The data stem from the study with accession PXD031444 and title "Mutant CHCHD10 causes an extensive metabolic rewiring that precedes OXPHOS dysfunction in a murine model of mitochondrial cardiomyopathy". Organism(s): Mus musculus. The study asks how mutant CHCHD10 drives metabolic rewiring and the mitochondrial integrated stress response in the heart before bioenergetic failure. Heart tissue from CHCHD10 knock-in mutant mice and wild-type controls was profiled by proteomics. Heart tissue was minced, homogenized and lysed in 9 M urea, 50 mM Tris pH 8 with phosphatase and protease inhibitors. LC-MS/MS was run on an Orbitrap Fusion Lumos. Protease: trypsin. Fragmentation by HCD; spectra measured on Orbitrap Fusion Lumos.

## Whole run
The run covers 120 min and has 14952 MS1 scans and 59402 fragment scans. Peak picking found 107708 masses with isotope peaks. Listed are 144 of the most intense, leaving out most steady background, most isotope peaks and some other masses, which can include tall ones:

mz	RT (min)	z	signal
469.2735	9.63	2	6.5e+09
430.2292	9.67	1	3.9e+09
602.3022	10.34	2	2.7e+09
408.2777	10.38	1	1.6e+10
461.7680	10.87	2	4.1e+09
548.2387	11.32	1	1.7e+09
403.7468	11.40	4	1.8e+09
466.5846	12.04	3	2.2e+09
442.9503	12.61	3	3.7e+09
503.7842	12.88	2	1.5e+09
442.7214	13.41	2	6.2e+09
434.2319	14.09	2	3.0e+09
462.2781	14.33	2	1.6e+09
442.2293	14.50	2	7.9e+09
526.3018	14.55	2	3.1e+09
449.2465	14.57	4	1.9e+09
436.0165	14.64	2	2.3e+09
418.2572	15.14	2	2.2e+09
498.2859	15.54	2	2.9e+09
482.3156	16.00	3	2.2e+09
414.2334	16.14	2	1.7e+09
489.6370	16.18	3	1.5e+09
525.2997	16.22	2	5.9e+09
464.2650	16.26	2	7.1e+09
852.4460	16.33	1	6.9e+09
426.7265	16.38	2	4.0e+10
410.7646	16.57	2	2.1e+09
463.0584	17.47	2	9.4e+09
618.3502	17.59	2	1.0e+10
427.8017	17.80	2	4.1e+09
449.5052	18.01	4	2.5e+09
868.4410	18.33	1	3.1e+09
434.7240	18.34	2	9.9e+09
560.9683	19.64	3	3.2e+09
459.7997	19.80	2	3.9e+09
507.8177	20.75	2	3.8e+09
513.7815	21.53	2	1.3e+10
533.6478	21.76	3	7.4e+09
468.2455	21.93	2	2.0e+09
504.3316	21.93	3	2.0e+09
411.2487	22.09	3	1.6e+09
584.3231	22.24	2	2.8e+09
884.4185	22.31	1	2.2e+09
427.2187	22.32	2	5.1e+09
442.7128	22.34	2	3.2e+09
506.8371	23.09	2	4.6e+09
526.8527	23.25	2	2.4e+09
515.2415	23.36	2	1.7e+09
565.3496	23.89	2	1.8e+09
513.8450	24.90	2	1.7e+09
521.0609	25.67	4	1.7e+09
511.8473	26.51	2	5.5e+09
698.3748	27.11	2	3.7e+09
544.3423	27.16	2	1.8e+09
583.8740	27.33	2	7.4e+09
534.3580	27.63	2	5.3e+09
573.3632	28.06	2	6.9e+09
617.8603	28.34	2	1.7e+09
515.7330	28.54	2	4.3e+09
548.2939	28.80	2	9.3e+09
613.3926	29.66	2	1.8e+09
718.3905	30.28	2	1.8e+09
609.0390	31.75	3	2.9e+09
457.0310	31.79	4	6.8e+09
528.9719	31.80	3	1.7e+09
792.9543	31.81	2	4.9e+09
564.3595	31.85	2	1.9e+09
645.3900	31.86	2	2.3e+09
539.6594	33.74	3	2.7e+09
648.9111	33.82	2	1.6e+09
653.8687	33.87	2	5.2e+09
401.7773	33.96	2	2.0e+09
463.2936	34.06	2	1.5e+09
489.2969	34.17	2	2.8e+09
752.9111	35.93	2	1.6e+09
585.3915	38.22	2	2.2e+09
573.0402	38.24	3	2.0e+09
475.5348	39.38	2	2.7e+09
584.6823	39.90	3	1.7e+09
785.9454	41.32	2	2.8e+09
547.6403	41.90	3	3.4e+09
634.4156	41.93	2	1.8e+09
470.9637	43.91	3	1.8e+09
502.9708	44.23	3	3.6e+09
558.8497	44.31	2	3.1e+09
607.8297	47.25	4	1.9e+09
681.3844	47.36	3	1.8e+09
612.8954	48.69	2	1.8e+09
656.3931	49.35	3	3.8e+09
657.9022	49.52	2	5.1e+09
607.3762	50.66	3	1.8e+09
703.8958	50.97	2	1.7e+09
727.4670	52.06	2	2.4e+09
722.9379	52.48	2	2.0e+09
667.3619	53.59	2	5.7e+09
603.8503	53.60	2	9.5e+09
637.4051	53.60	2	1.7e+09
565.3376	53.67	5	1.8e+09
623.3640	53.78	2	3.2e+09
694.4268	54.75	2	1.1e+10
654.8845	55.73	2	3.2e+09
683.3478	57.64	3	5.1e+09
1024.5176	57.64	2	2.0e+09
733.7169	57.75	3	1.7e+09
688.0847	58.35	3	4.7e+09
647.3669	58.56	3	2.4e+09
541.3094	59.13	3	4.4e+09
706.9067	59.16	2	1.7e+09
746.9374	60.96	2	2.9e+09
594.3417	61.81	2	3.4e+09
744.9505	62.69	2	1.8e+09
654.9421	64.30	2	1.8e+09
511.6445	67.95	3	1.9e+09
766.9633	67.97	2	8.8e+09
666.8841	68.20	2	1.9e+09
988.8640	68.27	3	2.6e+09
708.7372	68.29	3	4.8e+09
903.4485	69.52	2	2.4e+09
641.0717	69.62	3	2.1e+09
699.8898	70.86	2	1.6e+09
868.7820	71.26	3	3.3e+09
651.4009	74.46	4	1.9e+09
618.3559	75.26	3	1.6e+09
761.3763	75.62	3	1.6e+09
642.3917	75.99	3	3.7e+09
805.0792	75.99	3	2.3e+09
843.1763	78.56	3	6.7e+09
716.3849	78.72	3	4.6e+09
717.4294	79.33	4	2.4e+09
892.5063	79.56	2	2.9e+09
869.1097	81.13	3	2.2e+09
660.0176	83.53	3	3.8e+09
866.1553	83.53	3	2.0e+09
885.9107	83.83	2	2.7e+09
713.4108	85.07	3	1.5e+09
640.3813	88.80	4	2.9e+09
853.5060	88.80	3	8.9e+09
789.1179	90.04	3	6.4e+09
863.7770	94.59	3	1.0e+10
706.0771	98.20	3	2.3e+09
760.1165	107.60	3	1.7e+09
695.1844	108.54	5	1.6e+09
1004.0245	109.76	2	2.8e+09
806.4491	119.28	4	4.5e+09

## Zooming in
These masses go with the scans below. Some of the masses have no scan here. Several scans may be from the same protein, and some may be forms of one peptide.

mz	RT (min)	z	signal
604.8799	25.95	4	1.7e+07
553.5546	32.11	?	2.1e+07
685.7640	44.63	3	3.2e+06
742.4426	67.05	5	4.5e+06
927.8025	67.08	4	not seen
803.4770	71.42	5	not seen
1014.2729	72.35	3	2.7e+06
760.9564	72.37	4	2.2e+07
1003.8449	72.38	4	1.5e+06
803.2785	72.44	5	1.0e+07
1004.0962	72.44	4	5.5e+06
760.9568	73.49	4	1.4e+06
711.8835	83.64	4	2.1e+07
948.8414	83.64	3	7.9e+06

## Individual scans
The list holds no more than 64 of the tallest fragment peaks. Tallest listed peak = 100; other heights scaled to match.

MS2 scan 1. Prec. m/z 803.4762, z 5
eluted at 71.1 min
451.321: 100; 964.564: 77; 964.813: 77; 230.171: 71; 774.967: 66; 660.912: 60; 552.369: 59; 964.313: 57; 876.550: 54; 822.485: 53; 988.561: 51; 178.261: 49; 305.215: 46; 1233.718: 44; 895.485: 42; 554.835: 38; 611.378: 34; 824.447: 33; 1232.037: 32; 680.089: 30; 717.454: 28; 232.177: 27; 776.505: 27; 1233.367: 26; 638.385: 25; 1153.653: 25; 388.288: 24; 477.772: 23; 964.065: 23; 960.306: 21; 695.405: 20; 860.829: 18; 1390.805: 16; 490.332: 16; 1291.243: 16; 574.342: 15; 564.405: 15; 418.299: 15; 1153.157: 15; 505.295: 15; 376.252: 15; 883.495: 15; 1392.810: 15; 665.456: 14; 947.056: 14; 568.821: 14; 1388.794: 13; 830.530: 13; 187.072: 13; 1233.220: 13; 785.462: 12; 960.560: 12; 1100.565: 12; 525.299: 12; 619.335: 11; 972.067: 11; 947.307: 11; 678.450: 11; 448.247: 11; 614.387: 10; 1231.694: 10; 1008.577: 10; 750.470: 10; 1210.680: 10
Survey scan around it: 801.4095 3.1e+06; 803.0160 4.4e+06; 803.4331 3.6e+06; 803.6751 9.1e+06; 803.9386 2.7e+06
Ion assignments:
m/z 305.215: cleaved tag
m/z 376.252: b1
m/z 451.321: y1
m/z 505.295: b2
m/z 554.835: b5^2
m/z 564.405: y2
m/z 574.342: y7^2
m/z 611.378: b6^2
m/z 619.335: b3
m/z 660.912: b7^2
m/z 678.450: y3
m/z 680.089: b11^3
m/z 717.454: b8^2
m/z 774.967: b9^2
m/z 822.485: y16^3
m/z 860.829: y17^3
m/z 876.550: y5
m/z 883.495: y12^2
m/z 988.561: y14^2
m/z 1233.220: y16^2
Call: (+304.21)-AENGK(+304.21)LVIN(+0.98)GK(+304.21)PITIFQERDPTNIK(+304.21), 0.98
Protein: Glyceraldehyde-3-phosphate dehydrogenase (Gapdh, P16858)

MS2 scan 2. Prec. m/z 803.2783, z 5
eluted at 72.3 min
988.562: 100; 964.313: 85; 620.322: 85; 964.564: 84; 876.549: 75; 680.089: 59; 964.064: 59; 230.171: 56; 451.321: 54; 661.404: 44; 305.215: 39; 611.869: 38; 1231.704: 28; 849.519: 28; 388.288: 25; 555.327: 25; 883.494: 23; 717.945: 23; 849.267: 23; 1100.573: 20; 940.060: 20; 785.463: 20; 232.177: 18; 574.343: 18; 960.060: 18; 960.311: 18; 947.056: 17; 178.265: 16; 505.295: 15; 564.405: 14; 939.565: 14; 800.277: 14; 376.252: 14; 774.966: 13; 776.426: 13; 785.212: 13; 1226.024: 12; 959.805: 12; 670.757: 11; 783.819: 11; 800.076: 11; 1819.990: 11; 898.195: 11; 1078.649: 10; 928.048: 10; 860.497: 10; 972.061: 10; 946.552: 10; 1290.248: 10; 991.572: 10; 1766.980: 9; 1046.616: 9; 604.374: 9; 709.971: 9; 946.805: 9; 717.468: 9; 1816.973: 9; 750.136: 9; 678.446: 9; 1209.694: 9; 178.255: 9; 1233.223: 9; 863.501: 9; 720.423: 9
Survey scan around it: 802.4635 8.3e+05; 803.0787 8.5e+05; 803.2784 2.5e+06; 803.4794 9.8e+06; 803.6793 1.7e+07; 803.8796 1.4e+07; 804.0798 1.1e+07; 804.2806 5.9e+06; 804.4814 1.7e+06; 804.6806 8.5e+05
Relative to scan 1, the neutral mass is about 0.99 Da lighter. Shared peaks include scan 1's y1, y2, y3, y5, y7^2, y12^2, y14^2 and y16^2. Moved by the same mass, divided by the ion's charge: scan 1's y17^3 to 860.497.
Ion assignments:
m/z 305.215: cleaved tag
m/z 376.252: b1
m/z 451.321: y1
m/z 505.295: b2
m/z 564.405: y2
m/z 574.343: y7^2
m/z 604.374: int NGK(+304.21)
m/z 678.446: y3
m/z 776.426: y10^2
m/z 860.497: y17^3
m/z 876.549: y5
m/z 883.494: y12^2
m/z 898.195: y18^3
m/z 988.562: y14^2
m/z 991.572: y6
m/z 1233.223: y16^2
m/z 1290.248: y17^2
Call: (+304.21)-AENGK(+304.21)LVINGK(+304.21)PITIFQERDPTNIK(+304.21), 0.99
Protein: Glyceraldehyde-3-phosphate dehydrogenase (Gapdh, P16858)

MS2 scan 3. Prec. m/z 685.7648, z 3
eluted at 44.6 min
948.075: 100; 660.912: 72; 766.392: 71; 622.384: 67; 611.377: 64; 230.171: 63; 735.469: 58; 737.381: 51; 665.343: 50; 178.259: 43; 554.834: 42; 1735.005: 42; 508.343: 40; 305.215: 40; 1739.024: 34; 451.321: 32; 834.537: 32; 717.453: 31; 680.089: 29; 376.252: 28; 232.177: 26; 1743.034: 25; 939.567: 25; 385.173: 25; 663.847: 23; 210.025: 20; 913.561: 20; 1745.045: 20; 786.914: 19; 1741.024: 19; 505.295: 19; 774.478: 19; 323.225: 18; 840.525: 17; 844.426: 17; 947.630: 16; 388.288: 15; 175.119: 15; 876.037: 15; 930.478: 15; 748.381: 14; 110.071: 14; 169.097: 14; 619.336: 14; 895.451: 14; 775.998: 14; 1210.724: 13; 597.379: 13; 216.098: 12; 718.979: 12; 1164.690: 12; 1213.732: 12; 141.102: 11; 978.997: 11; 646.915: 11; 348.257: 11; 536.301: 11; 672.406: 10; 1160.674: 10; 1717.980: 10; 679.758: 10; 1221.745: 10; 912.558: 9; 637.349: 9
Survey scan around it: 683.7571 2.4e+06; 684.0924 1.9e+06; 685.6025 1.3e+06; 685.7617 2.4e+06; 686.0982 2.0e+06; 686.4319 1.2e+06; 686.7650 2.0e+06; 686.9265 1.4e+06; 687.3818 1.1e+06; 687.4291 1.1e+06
Against scan 2, the neutral mass is about 1957.08 Da lighter. Shared peaks include scan 2's b1, b2 and y1.
Ion assignments:
m/z 305.215: cleaved tag
m/z 348.257: a1
m/z 376.252: b1
m/z 451.321: y1
m/z 505.295: b2
m/z 508.343: y2
m/z 554.834: b5^2
m/z 611.377: b6^2
m/z 619.336: b3
m/z 622.384: y3
m/z 660.912: b7^2
m/z 679.758: prec-H2O^3
m/z 680.089: prec-NH3^3
m/z 717.453: b8^2
m/z 718.979: y8^2
m/z 735.469: y4
m/z 774.478: b9^2
m/z 775.998: y9^2
m/z 834.537: y5
m/z 840.525: y10^2
m/z 947.630: y6
m/z 1221.745: b6
Call: (+304.21)-AENGK(+304.21)LVINGK(+304.21), 0.99
Protein: Glyceraldehyde-3-phosphate dehydrogenase (Gapdh, P16858)

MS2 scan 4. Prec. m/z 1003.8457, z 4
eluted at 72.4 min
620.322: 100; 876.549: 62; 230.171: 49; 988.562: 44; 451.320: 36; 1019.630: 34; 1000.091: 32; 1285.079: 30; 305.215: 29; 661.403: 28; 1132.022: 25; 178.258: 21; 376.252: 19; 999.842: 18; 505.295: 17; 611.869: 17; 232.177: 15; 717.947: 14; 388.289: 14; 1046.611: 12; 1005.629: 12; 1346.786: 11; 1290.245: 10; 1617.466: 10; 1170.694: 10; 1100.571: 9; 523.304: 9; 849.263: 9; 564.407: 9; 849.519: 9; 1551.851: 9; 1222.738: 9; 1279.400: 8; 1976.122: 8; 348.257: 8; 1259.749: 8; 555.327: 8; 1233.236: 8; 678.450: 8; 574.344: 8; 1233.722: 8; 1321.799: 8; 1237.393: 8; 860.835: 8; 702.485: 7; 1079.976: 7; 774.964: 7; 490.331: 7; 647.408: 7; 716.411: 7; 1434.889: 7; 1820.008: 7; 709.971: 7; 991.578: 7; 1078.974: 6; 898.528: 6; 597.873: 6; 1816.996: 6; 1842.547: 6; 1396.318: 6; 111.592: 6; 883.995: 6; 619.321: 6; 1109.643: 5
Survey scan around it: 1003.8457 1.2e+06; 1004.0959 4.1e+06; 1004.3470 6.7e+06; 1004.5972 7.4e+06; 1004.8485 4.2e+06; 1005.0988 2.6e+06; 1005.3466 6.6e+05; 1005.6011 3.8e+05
The same neutral mass as scan 2, at another charge and at about the same time. Shared peaks include that scan's y2, y3, y5, y6, y7^2, y14^2, y16^2 and y17^2.
Ion assignments:
m/z 305.215: cleaved tag
m/z 348.257: a1
m/z 376.252: b1
m/z 451.320: y1
m/z 505.295: b2
m/z 564.407: y2
m/z 574.344: y7^2
m/z 678.450: y3
m/z 702.485: int GK(+304.21)LV
m/z 849.263: y22^4
m/z 849.519: y22^4 13C
m/z 876.549: y5
m/z 988.562: y14^2
m/z 991.578: y6
m/z 1132.022: y22^3
m/z 1233.236: y16^2
m/z 1290.245: y17^2
m/z 1346.786: y18^2
m/z 1396.318: y19^2
m/z 1551.851: y10
m/z 1617.466: b21^2
m/z 1976.122: y14
Call: (+304.21)-AENGK(+304.21)LVINGK(+304.21)PITIFQERDPTNIK(+304.21), 0.99
Protein: Glyceraldehyde-3-phosphate dehydrogenase (Gapdh, P16858)

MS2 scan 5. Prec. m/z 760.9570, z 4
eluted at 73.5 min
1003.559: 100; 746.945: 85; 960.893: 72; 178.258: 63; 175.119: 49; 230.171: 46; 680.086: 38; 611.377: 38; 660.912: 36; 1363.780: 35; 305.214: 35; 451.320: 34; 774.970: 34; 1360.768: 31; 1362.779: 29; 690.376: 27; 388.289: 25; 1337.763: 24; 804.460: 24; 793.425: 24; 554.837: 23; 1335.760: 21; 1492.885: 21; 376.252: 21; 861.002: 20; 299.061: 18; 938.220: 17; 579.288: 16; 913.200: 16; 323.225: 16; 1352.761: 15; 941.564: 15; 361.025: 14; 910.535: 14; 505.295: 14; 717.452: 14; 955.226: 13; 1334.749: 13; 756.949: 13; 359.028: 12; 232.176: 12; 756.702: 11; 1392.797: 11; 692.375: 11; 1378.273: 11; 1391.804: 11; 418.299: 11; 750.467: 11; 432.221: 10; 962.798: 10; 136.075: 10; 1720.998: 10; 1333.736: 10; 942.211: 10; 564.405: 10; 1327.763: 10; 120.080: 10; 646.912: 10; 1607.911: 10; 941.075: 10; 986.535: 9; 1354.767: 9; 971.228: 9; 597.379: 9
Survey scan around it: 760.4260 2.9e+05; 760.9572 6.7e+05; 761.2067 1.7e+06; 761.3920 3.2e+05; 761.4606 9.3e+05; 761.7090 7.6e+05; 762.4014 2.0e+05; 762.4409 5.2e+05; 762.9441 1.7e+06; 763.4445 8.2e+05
Compared with scan 1, this peptide measures about 972.55 Da lighter. Recurring here: scan 1's b1, b2, b5^2, b6^2, b7^2, b8^2, b9^2 and b11^3. Moved by the same mass, divided by the ion's charge: scan 1's y16^2 to 746.945 (y10^2 here).
Ion assignments:
m/z 120.080: immonium F
m/z 175.119: y1
m/z 305.214: cleaved tag
m/z 376.252: b1
m/z 432.221: y3
m/z 505.295: b2
m/z 554.837: b5^2
m/z 579.288: y4
m/z 611.377: b6^2
m/z 660.912: b7^2
m/z 680.086: b11^3
m/z 692.375: y5
m/z 717.452: b8^2
m/z 746.945: y10^2
m/z 756.702: prec-NH3^4
m/z 756.949: prec-NH3^4 13C
m/z 774.970: b9^2
m/z 793.425: y6
m/z 804.460: y11^2
m/z 861.002: y12^2
m/z 910.535: y13^2
m/z 986.535: y8-NH3
m/z 1003.559: y8
m/z 1492.885: y10
m/z 1607.911: y11
m/z 1720.998: y12
Call: (+304.21)-AENGK(+304.21)LVIN(+0.98)GK(+304.21)PITIFQER, 0.99
Protein: Glyceraldehyde-3-phosphate dehydrogenase (Gapdh, P16858)

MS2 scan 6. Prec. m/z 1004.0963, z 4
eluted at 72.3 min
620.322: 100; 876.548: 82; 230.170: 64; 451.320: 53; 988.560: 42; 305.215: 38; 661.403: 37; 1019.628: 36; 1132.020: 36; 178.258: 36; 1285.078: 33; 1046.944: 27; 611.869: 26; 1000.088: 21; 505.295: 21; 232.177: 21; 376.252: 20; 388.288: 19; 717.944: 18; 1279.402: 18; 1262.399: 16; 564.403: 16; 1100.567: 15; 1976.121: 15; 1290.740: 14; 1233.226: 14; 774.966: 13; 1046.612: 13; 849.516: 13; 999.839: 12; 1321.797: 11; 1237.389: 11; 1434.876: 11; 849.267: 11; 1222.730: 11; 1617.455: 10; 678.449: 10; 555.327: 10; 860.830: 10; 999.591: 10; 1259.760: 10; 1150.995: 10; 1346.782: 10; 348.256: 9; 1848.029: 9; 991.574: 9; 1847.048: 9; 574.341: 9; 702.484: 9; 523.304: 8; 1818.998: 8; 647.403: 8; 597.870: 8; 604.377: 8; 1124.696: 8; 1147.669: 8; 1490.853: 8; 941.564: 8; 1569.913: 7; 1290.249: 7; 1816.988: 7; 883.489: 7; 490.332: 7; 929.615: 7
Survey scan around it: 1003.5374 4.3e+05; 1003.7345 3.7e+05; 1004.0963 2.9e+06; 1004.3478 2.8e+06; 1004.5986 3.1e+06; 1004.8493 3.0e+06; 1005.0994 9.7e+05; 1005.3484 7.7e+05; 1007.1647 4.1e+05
The same neutral mass as scan 1, in a different charge state. A modification may sit on another residue here, which would move the fragments between the two sites. The peaks in common include that scan's y1, y2, y3, y5, y7^2, y12^2, y14^2 and y16^2.
Ion assignments:
m/z 305.215: cleaved tag
m/z 348.256: a1
m/z 376.252: b1
m/z 451.320: y1
m/z 490.332: int GK(+304.21)
m/z 505.295: b2
m/z 555.327: b5^2
m/z 564.403: y2
m/z 574.341: y7^2
m/z 604.377: int NGK(+304.21)
m/z 611.869: b6^2
m/z 620.322: b3
m/z 661.403: b7^2
m/z 678.449: y3
m/z 702.484: int GK(+304.21)LV
m/z 717.944: b8^2
m/z 774.966: b9^2
m/z 849.267: y22^4
m/z 849.516: y22^4 13C
m/z 876.548: y5
m/z 883.489: y12^2
m/z 988.560: y14^2
m/z 991.574: y6
m/z 999.591: prec-H2O^4
m/z 999.839: prec-NH3^4
m/z 1000.088: prec-NH3^4 13C
m/z 1019.628: b11^2
m/z 1046.612: b20^3
m/z 1046.944: b20^3 13C
m/z 1124.696: b13^2
m/z 1132.020: y22^3
m/z 1147.669: y7
m/z 1222.730: b6
m/z 1233.226: y16^2
m/z 1290.249: y17^2
m/z 1290.740: y17^2 13C
m/z 1321.797: b7
m/z 1346.782: y18^2
m/z 1434.876: b8
m/z 1976.121: y14
Call: (+304.21)-AEN(+0.98)GK(+304.21)LVINGK(+304.21)PITIFQERDPTNIK(+304.21), 0.99
Protein: Glyceraldehyde-3-phosphate dehydrogenase (Gapdh, P16858)

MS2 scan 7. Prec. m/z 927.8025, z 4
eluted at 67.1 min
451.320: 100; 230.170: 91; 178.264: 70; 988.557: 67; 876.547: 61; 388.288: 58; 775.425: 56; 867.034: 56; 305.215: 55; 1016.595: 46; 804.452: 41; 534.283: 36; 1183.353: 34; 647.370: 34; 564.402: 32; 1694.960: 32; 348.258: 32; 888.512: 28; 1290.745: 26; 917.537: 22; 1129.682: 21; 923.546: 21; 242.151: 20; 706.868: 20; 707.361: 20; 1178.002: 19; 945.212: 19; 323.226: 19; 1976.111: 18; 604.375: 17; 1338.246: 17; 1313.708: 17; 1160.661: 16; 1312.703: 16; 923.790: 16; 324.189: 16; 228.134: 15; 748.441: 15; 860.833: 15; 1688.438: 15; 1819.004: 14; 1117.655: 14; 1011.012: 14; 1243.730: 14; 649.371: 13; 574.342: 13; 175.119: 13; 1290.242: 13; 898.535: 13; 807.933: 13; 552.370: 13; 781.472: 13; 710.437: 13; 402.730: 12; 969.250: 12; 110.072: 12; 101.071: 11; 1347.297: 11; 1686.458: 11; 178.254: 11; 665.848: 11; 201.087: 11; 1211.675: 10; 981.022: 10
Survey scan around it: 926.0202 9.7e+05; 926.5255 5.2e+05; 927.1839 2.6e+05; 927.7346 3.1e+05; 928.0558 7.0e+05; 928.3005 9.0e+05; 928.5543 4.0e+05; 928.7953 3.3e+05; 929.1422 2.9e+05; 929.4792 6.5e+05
Relative to scan 4, this peptide measures about 304.17 Da lighter. The peaks in common include that scan's y1, y2, y5, y7^2, y14, y14^2 and y17^2.
Ion assignments:
m/z 101.071: immonium Q
m/z 201.087: b2
m/z 305.215: cleaved tag
m/z 402.730: b5^2
m/z 451.320: y1
m/z 564.402: y2
m/z 574.342: y7^2
m/z 604.375: int NGK(+304.21)
m/z 804.452: b5
m/z 867.034: b11^2
m/z 876.547: y5
m/z 917.537: b6
m/z 923.546: prec-NH3^4
m/z 923.790: prec-NH3^4 13C
m/z 988.557: y14^2
m/z 1016.595: b7
m/z 1129.682: b8
m/z 1243.730: b9
m/z 1290.242: y17^2
m/z 1290.745: y17^2 13C
m/z 1976.111: y14
Call: AENGK(+304.21)LVINGK(+304.21)PITIFQERDPTNIK(+304.21), 0.90
Protein: Glyceraldehyde-3-phosphate dehydrogenase (Gapdh, P16858)

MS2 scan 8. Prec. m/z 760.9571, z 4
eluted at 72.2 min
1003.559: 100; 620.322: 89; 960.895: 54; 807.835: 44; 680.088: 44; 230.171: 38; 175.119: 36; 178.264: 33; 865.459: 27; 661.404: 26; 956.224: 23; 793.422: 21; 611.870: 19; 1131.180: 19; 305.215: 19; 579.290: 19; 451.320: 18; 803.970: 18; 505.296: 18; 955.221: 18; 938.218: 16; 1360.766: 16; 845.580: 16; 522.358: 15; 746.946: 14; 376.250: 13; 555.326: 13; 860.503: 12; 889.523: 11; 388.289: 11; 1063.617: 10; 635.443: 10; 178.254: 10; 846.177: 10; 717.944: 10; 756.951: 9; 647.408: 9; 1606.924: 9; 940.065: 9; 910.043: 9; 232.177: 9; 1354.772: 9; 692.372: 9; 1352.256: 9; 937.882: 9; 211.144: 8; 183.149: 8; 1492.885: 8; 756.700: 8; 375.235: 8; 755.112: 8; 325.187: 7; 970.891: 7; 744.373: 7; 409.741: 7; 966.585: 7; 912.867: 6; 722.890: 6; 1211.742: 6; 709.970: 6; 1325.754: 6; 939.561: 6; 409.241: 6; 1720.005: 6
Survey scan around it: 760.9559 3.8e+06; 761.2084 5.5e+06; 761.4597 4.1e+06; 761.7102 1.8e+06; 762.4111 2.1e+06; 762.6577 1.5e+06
Same precursor as scan 5. A modification may sit on another residue here, which would move the fragments between the two sites. Shared peaks include that scan's b11^3, y1, y4, y5, y6, y8, y10 and y10^2.
Ion assignments:
m/z 175.119: y1
m/z 183.149: int PI-CO
m/z 211.144: int PI
m/z 305.215: cleaved tag
m/z 376.250: b1
m/z 505.296: b2
m/z 555.326: b5^2
m/z 579.290: y4
m/z 611.870: b6^2
m/z 620.322: b3
m/z 661.404: b7^2
m/z 680.088: b11^3
m/z 692.372: y5
m/z 717.944: b8^2
m/z 746.946: y10^2
m/z 756.700: prec-NH3^4
m/z 756.951: prec-NH3^4 13C
m/z 793.422: y6
m/z 803.970: y11^2
m/z 807.835: y16^3
m/z 846.177: y17^3
m/z 860.503: y12^2
m/z 910.043: y13^2
m/z 966.585: y14^2
m/z 1003.559: y8
m/z 1492.885: y10
m/z 1606.924: y11
m/z 1720.005: y12
Call: (+304.21)-AEN(+0.98)GK(+304.21)LVINGK(+304.21)PITIFQER, 0.99
Protein: Glyceraldehyde-3-phosphate dehydrogenase (Gapdh, P16858)

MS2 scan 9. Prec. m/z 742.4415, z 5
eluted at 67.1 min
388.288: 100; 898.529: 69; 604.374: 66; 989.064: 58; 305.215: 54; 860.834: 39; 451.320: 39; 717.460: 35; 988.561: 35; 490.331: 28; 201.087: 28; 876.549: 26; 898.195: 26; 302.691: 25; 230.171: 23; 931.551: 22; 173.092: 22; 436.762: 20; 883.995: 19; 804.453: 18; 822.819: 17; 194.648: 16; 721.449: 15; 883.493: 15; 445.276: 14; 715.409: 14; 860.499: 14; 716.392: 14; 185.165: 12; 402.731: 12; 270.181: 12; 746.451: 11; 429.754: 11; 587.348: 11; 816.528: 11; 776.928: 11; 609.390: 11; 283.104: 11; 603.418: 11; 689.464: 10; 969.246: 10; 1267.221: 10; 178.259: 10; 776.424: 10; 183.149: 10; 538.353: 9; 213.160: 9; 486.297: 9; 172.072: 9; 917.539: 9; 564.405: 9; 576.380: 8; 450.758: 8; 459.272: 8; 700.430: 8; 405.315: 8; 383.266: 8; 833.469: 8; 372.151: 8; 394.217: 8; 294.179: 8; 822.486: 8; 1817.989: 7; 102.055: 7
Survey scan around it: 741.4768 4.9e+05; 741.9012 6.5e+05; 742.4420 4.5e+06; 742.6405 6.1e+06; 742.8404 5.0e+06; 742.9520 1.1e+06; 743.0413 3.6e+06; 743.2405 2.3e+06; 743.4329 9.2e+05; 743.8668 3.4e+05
Same neutral mass as scan 7, in a different charge state and at about the same time. Shared peaks include scan 7's b2, b5, b5^2, b6, y1, y2, y5 and y14^2.
Ion assignments:
m/z 102.055: immonium E
m/z 173.092: a2
m/z 201.087: b2
m/z 305.215: cleaved tag
m/z 372.151: b4
m/z 394.217: b5-NH3^2
m/z 402.731: b5^2
m/z 450.758: b6-NH3^2
m/z 451.320: y1
m/z 459.272: b6^2
m/z 564.405: y2
m/z 603.418: int GK(+304.21)L
m/z 604.374: int NGK(+304.21)
m/z 717.460: int NGK(+304.21)L
m/z 776.424: y10^2
m/z 776.928: y10^2 13C
m/z 804.453: b5
m/z 822.486: y16^3
m/z 822.819: y16^3 13C
m/z 860.499: y17^3
m/z 860.834: y17^3 13C
m/z 876.549: y5
m/z 883.493: y12^2
m/z 883.995: y12^2 13C
m/z 898.195: y18^3
m/z 898.529: y18^3 13C
m/z 917.539: b6
m/z 988.561: y14^2
m/z 989.064: y14^2 13C
Call: AENGK(+304.21)LVINGK(+304.21)PITIFQERDPTNIK(+304.21), 0.99
Protein: Glyceraldehyde-3-phosphate dehydrogenase (Gapdh, P16858)

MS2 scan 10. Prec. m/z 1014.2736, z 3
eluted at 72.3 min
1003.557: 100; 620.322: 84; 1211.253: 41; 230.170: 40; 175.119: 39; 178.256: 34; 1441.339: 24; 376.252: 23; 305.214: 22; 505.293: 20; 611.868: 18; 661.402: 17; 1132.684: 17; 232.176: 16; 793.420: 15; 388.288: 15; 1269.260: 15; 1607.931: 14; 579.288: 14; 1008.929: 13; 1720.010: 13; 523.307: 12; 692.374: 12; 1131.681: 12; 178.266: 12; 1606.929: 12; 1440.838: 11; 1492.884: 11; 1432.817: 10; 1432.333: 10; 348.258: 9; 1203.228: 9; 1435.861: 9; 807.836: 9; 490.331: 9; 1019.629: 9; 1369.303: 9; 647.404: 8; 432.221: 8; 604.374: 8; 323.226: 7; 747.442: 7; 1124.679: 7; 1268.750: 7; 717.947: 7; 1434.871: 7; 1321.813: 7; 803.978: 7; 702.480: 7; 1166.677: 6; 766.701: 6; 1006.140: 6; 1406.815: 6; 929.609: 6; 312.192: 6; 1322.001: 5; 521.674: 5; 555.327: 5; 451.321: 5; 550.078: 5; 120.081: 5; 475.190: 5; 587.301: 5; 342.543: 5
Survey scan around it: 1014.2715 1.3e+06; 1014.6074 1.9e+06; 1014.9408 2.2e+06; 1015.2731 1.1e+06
Same neutral mass as scan 5, in a different charge state. A modification may sit on another residue here, which would move the fragments between the two sites. Recurring here: scan 5's b2, y1, y3, y4, y5, y6, y8 and y10.
Ion assignments:
m/z 120.081: immonium F
m/z 175.119: y1
m/z 305.214: cleaved tag
m/z 312.192: int PIT
m/z 348.258: a1
m/z 376.252: b1
m/z 432.221: y3
m/z 490.331: int GK(+304.21)
m/z 505.293: b2
m/z 555.327: b5^2
m/z 579.288: y4
m/z 604.374: int NGK(+304.21)
m/z 611.868: b6^2
m/z 620.322: b3
m/z 661.402: b7^2
m/z 692.374: y5
m/z 702.480: int GK(+304.21)LV
m/z 717.947: b8^2
m/z 793.420: y6
m/z 807.836: y16^3
m/z 1003.557: y8
m/z 1019.629: b11^2
m/z 1211.253: y16^2
m/z 1268.750: y17^2
m/z 1269.260: y17^2 13C
m/z 1434.871: b8
m/z 1435.861: y9
m/z 1492.884: y10
m/z 1606.929: y11
m/z 1607.931: y11 13C
m/z 1720.010: y12
Call: (+304.21)-AEN(+0.98)GK(+304.21)LVINGK(+304.21)PITIFQER, 0.99
Protein: Glyceraldehyde-3-phosphate dehydrogenase (Gapdh, P16858)

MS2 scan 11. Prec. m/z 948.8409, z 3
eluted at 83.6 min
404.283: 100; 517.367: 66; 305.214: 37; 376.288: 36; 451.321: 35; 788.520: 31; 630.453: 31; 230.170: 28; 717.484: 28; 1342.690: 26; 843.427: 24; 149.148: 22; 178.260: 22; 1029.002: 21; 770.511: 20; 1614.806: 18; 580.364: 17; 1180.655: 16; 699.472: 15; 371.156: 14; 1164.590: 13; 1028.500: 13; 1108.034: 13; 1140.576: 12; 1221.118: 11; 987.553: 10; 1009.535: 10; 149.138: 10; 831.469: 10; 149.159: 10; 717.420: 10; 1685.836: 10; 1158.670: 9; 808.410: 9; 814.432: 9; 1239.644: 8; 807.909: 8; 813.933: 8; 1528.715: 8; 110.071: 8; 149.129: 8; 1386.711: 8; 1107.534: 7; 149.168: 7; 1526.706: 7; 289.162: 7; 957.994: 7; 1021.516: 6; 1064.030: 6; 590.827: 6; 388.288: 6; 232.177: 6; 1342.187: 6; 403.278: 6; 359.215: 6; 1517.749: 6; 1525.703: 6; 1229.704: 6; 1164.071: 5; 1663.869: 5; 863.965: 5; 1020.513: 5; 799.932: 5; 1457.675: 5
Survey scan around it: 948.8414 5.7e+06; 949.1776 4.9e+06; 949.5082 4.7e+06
Ion assignments:
m/z 305.214: cleaved tag
m/z 371.156: int PSAD
m/z 376.288: a1
m/z 404.283: b1
m/z 451.321: y1
m/z 517.367: b2
m/z 580.364: y2
m/z 630.453: b3
m/z 699.472: b4-H2O
m/z 717.484: b4
m/z 770.511: b5-H2O
m/z 788.520: b5
m/z 808.410: y11^2
m/z 1029.002: y16^2
m/z 1108.034: y18^2
m/z 1158.670: b9
m/z 1164.590: y19^2
m/z 1221.118: y20^2
m/z 1229.704: b10
Call: (+304.21)-VIISAPSADAPM(+15.99)FVM(+15.99)GVNQEK(+304.21), 0.90
Protein: a variant or close relative of Glyceraldehyde-3-phosphate dehydrogenase (Gapdh, P16858)

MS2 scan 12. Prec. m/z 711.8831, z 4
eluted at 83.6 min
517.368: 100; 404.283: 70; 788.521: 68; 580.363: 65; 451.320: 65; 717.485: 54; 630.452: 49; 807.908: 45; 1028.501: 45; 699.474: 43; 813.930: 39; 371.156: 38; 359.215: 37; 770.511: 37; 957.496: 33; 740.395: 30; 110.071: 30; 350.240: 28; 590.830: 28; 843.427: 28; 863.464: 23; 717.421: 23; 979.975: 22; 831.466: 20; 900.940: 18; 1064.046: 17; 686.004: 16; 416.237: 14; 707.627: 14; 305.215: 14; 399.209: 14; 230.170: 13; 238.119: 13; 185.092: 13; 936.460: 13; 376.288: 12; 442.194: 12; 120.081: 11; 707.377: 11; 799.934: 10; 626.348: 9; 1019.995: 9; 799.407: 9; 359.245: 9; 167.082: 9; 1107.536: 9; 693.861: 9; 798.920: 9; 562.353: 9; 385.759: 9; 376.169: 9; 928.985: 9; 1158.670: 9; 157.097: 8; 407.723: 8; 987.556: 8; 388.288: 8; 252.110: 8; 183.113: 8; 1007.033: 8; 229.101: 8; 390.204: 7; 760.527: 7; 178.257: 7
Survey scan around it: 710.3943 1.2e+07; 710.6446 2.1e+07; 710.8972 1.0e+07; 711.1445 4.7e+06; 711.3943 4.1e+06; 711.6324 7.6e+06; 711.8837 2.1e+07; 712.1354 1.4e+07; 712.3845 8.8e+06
Same neutral mass as scan 11, at another charge and at about the same time. The peaks in common include that scan's b1, b2, b3, b4, b5, b9, y1 and y2.
Ion assignments:
m/z 120.081: immonium F
m/z 157.097: int GV
m/z 167.082: int PS-H2O
m/z 185.092: int PS
m/z 305.215: cleaved tag
m/z 371.156: int PSAD
m/z 376.288: a1
m/z 404.283: b1
m/z 442.194: int PSADA
m/z 451.320: y1
m/z 517.368: b2
m/z 562.353: y2-H2O
m/z 580.363: y2
m/z 630.452: b3
m/z 699.474: b4-H2O
m/z 707.377: prec-H2O^4
m/z 707.627: prec-NH3^4
m/z 717.485: b4
m/z 760.527: a5
m/z 770.511: b5-H2O
m/z 788.521: b5
m/z 799.407: y11-H2O^2
m/z 1019.995: y16-H2O^2
m/z 1158.670: b9
Call: (+304.21)-VIISAPSADAPM(+15.99)FVM(+15.99)GVNQEK(+304.21), 0.90
Protein: a variant or close relative of Glyceraldehyde-3-phosphate dehydrogenase (Gapdh, P16858)

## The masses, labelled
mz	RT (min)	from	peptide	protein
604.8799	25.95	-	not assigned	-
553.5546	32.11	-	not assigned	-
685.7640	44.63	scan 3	(+304.21)-AENGK(+304.21)LVINGK(+304.21)	Gapdh
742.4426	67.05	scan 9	AENGK(+304.21)LVINGK(+304.21)PITIFQERDPTNIK(+304.21)	Gapdh
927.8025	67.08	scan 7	AENGK(+304.21)LVINGK(+304.21)PITIFQERDPTNIK(+304.21)	Gapdh
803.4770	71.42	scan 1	(+304.21)-AENGK(+304.21)LVIN(+0.98)GK(+304.21)PITIFQERDPTNIK(+304.21)	Gapdh
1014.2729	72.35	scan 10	(+304.21)-AEN(+0.98)GK(+304.21)LVINGK(+304.21)PITIFQER	Gapdh
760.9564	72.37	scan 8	(+304.21)-AEN(+0.98)GK(+304.21)LVINGK(+304.21)PITIFQER	Gapdh
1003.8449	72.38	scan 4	(+304.21)-AENGK(+304.21)LVINGK(+304.21)PITIFQERDPTNIK(+304.21)	Gapdh
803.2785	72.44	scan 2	(+304.21)-AENGK(+304.21)LVINGK(+304.21)PITIFQERDPTNIK(+304.21)	Gapdh
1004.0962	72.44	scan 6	(+304.21)-AEN(+0.98)GK(+304.21)LVINGK(+304.21)PITIFQERDPTNIK(+304.21)	Gapdh
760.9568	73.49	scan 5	(+304.21)-AENGK(+304.21)LVIN(+0.98)GK(+304.21)PITIFQER	Gapdh
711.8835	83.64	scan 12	(+304.21)-VIISAPSADAPM(+15.99)FVM(+15.99)GVNQEK(+304.21)	a variant or close relative of Gapdh
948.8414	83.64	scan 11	(+304.21)-VIISAPSADAPM(+15.99)FVM(+15.99)GVNQEK(+304.21)	a variant or close relative of Gapdh

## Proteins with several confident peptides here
- Scans 1, 2, 3, 4, 5, 6, 7, 8, 9, 10, 11 and 12: 4 peptides of Glyceraldehyde-3-phosphate dehydrogenase (Gapdh, P16858) or of its close relatives.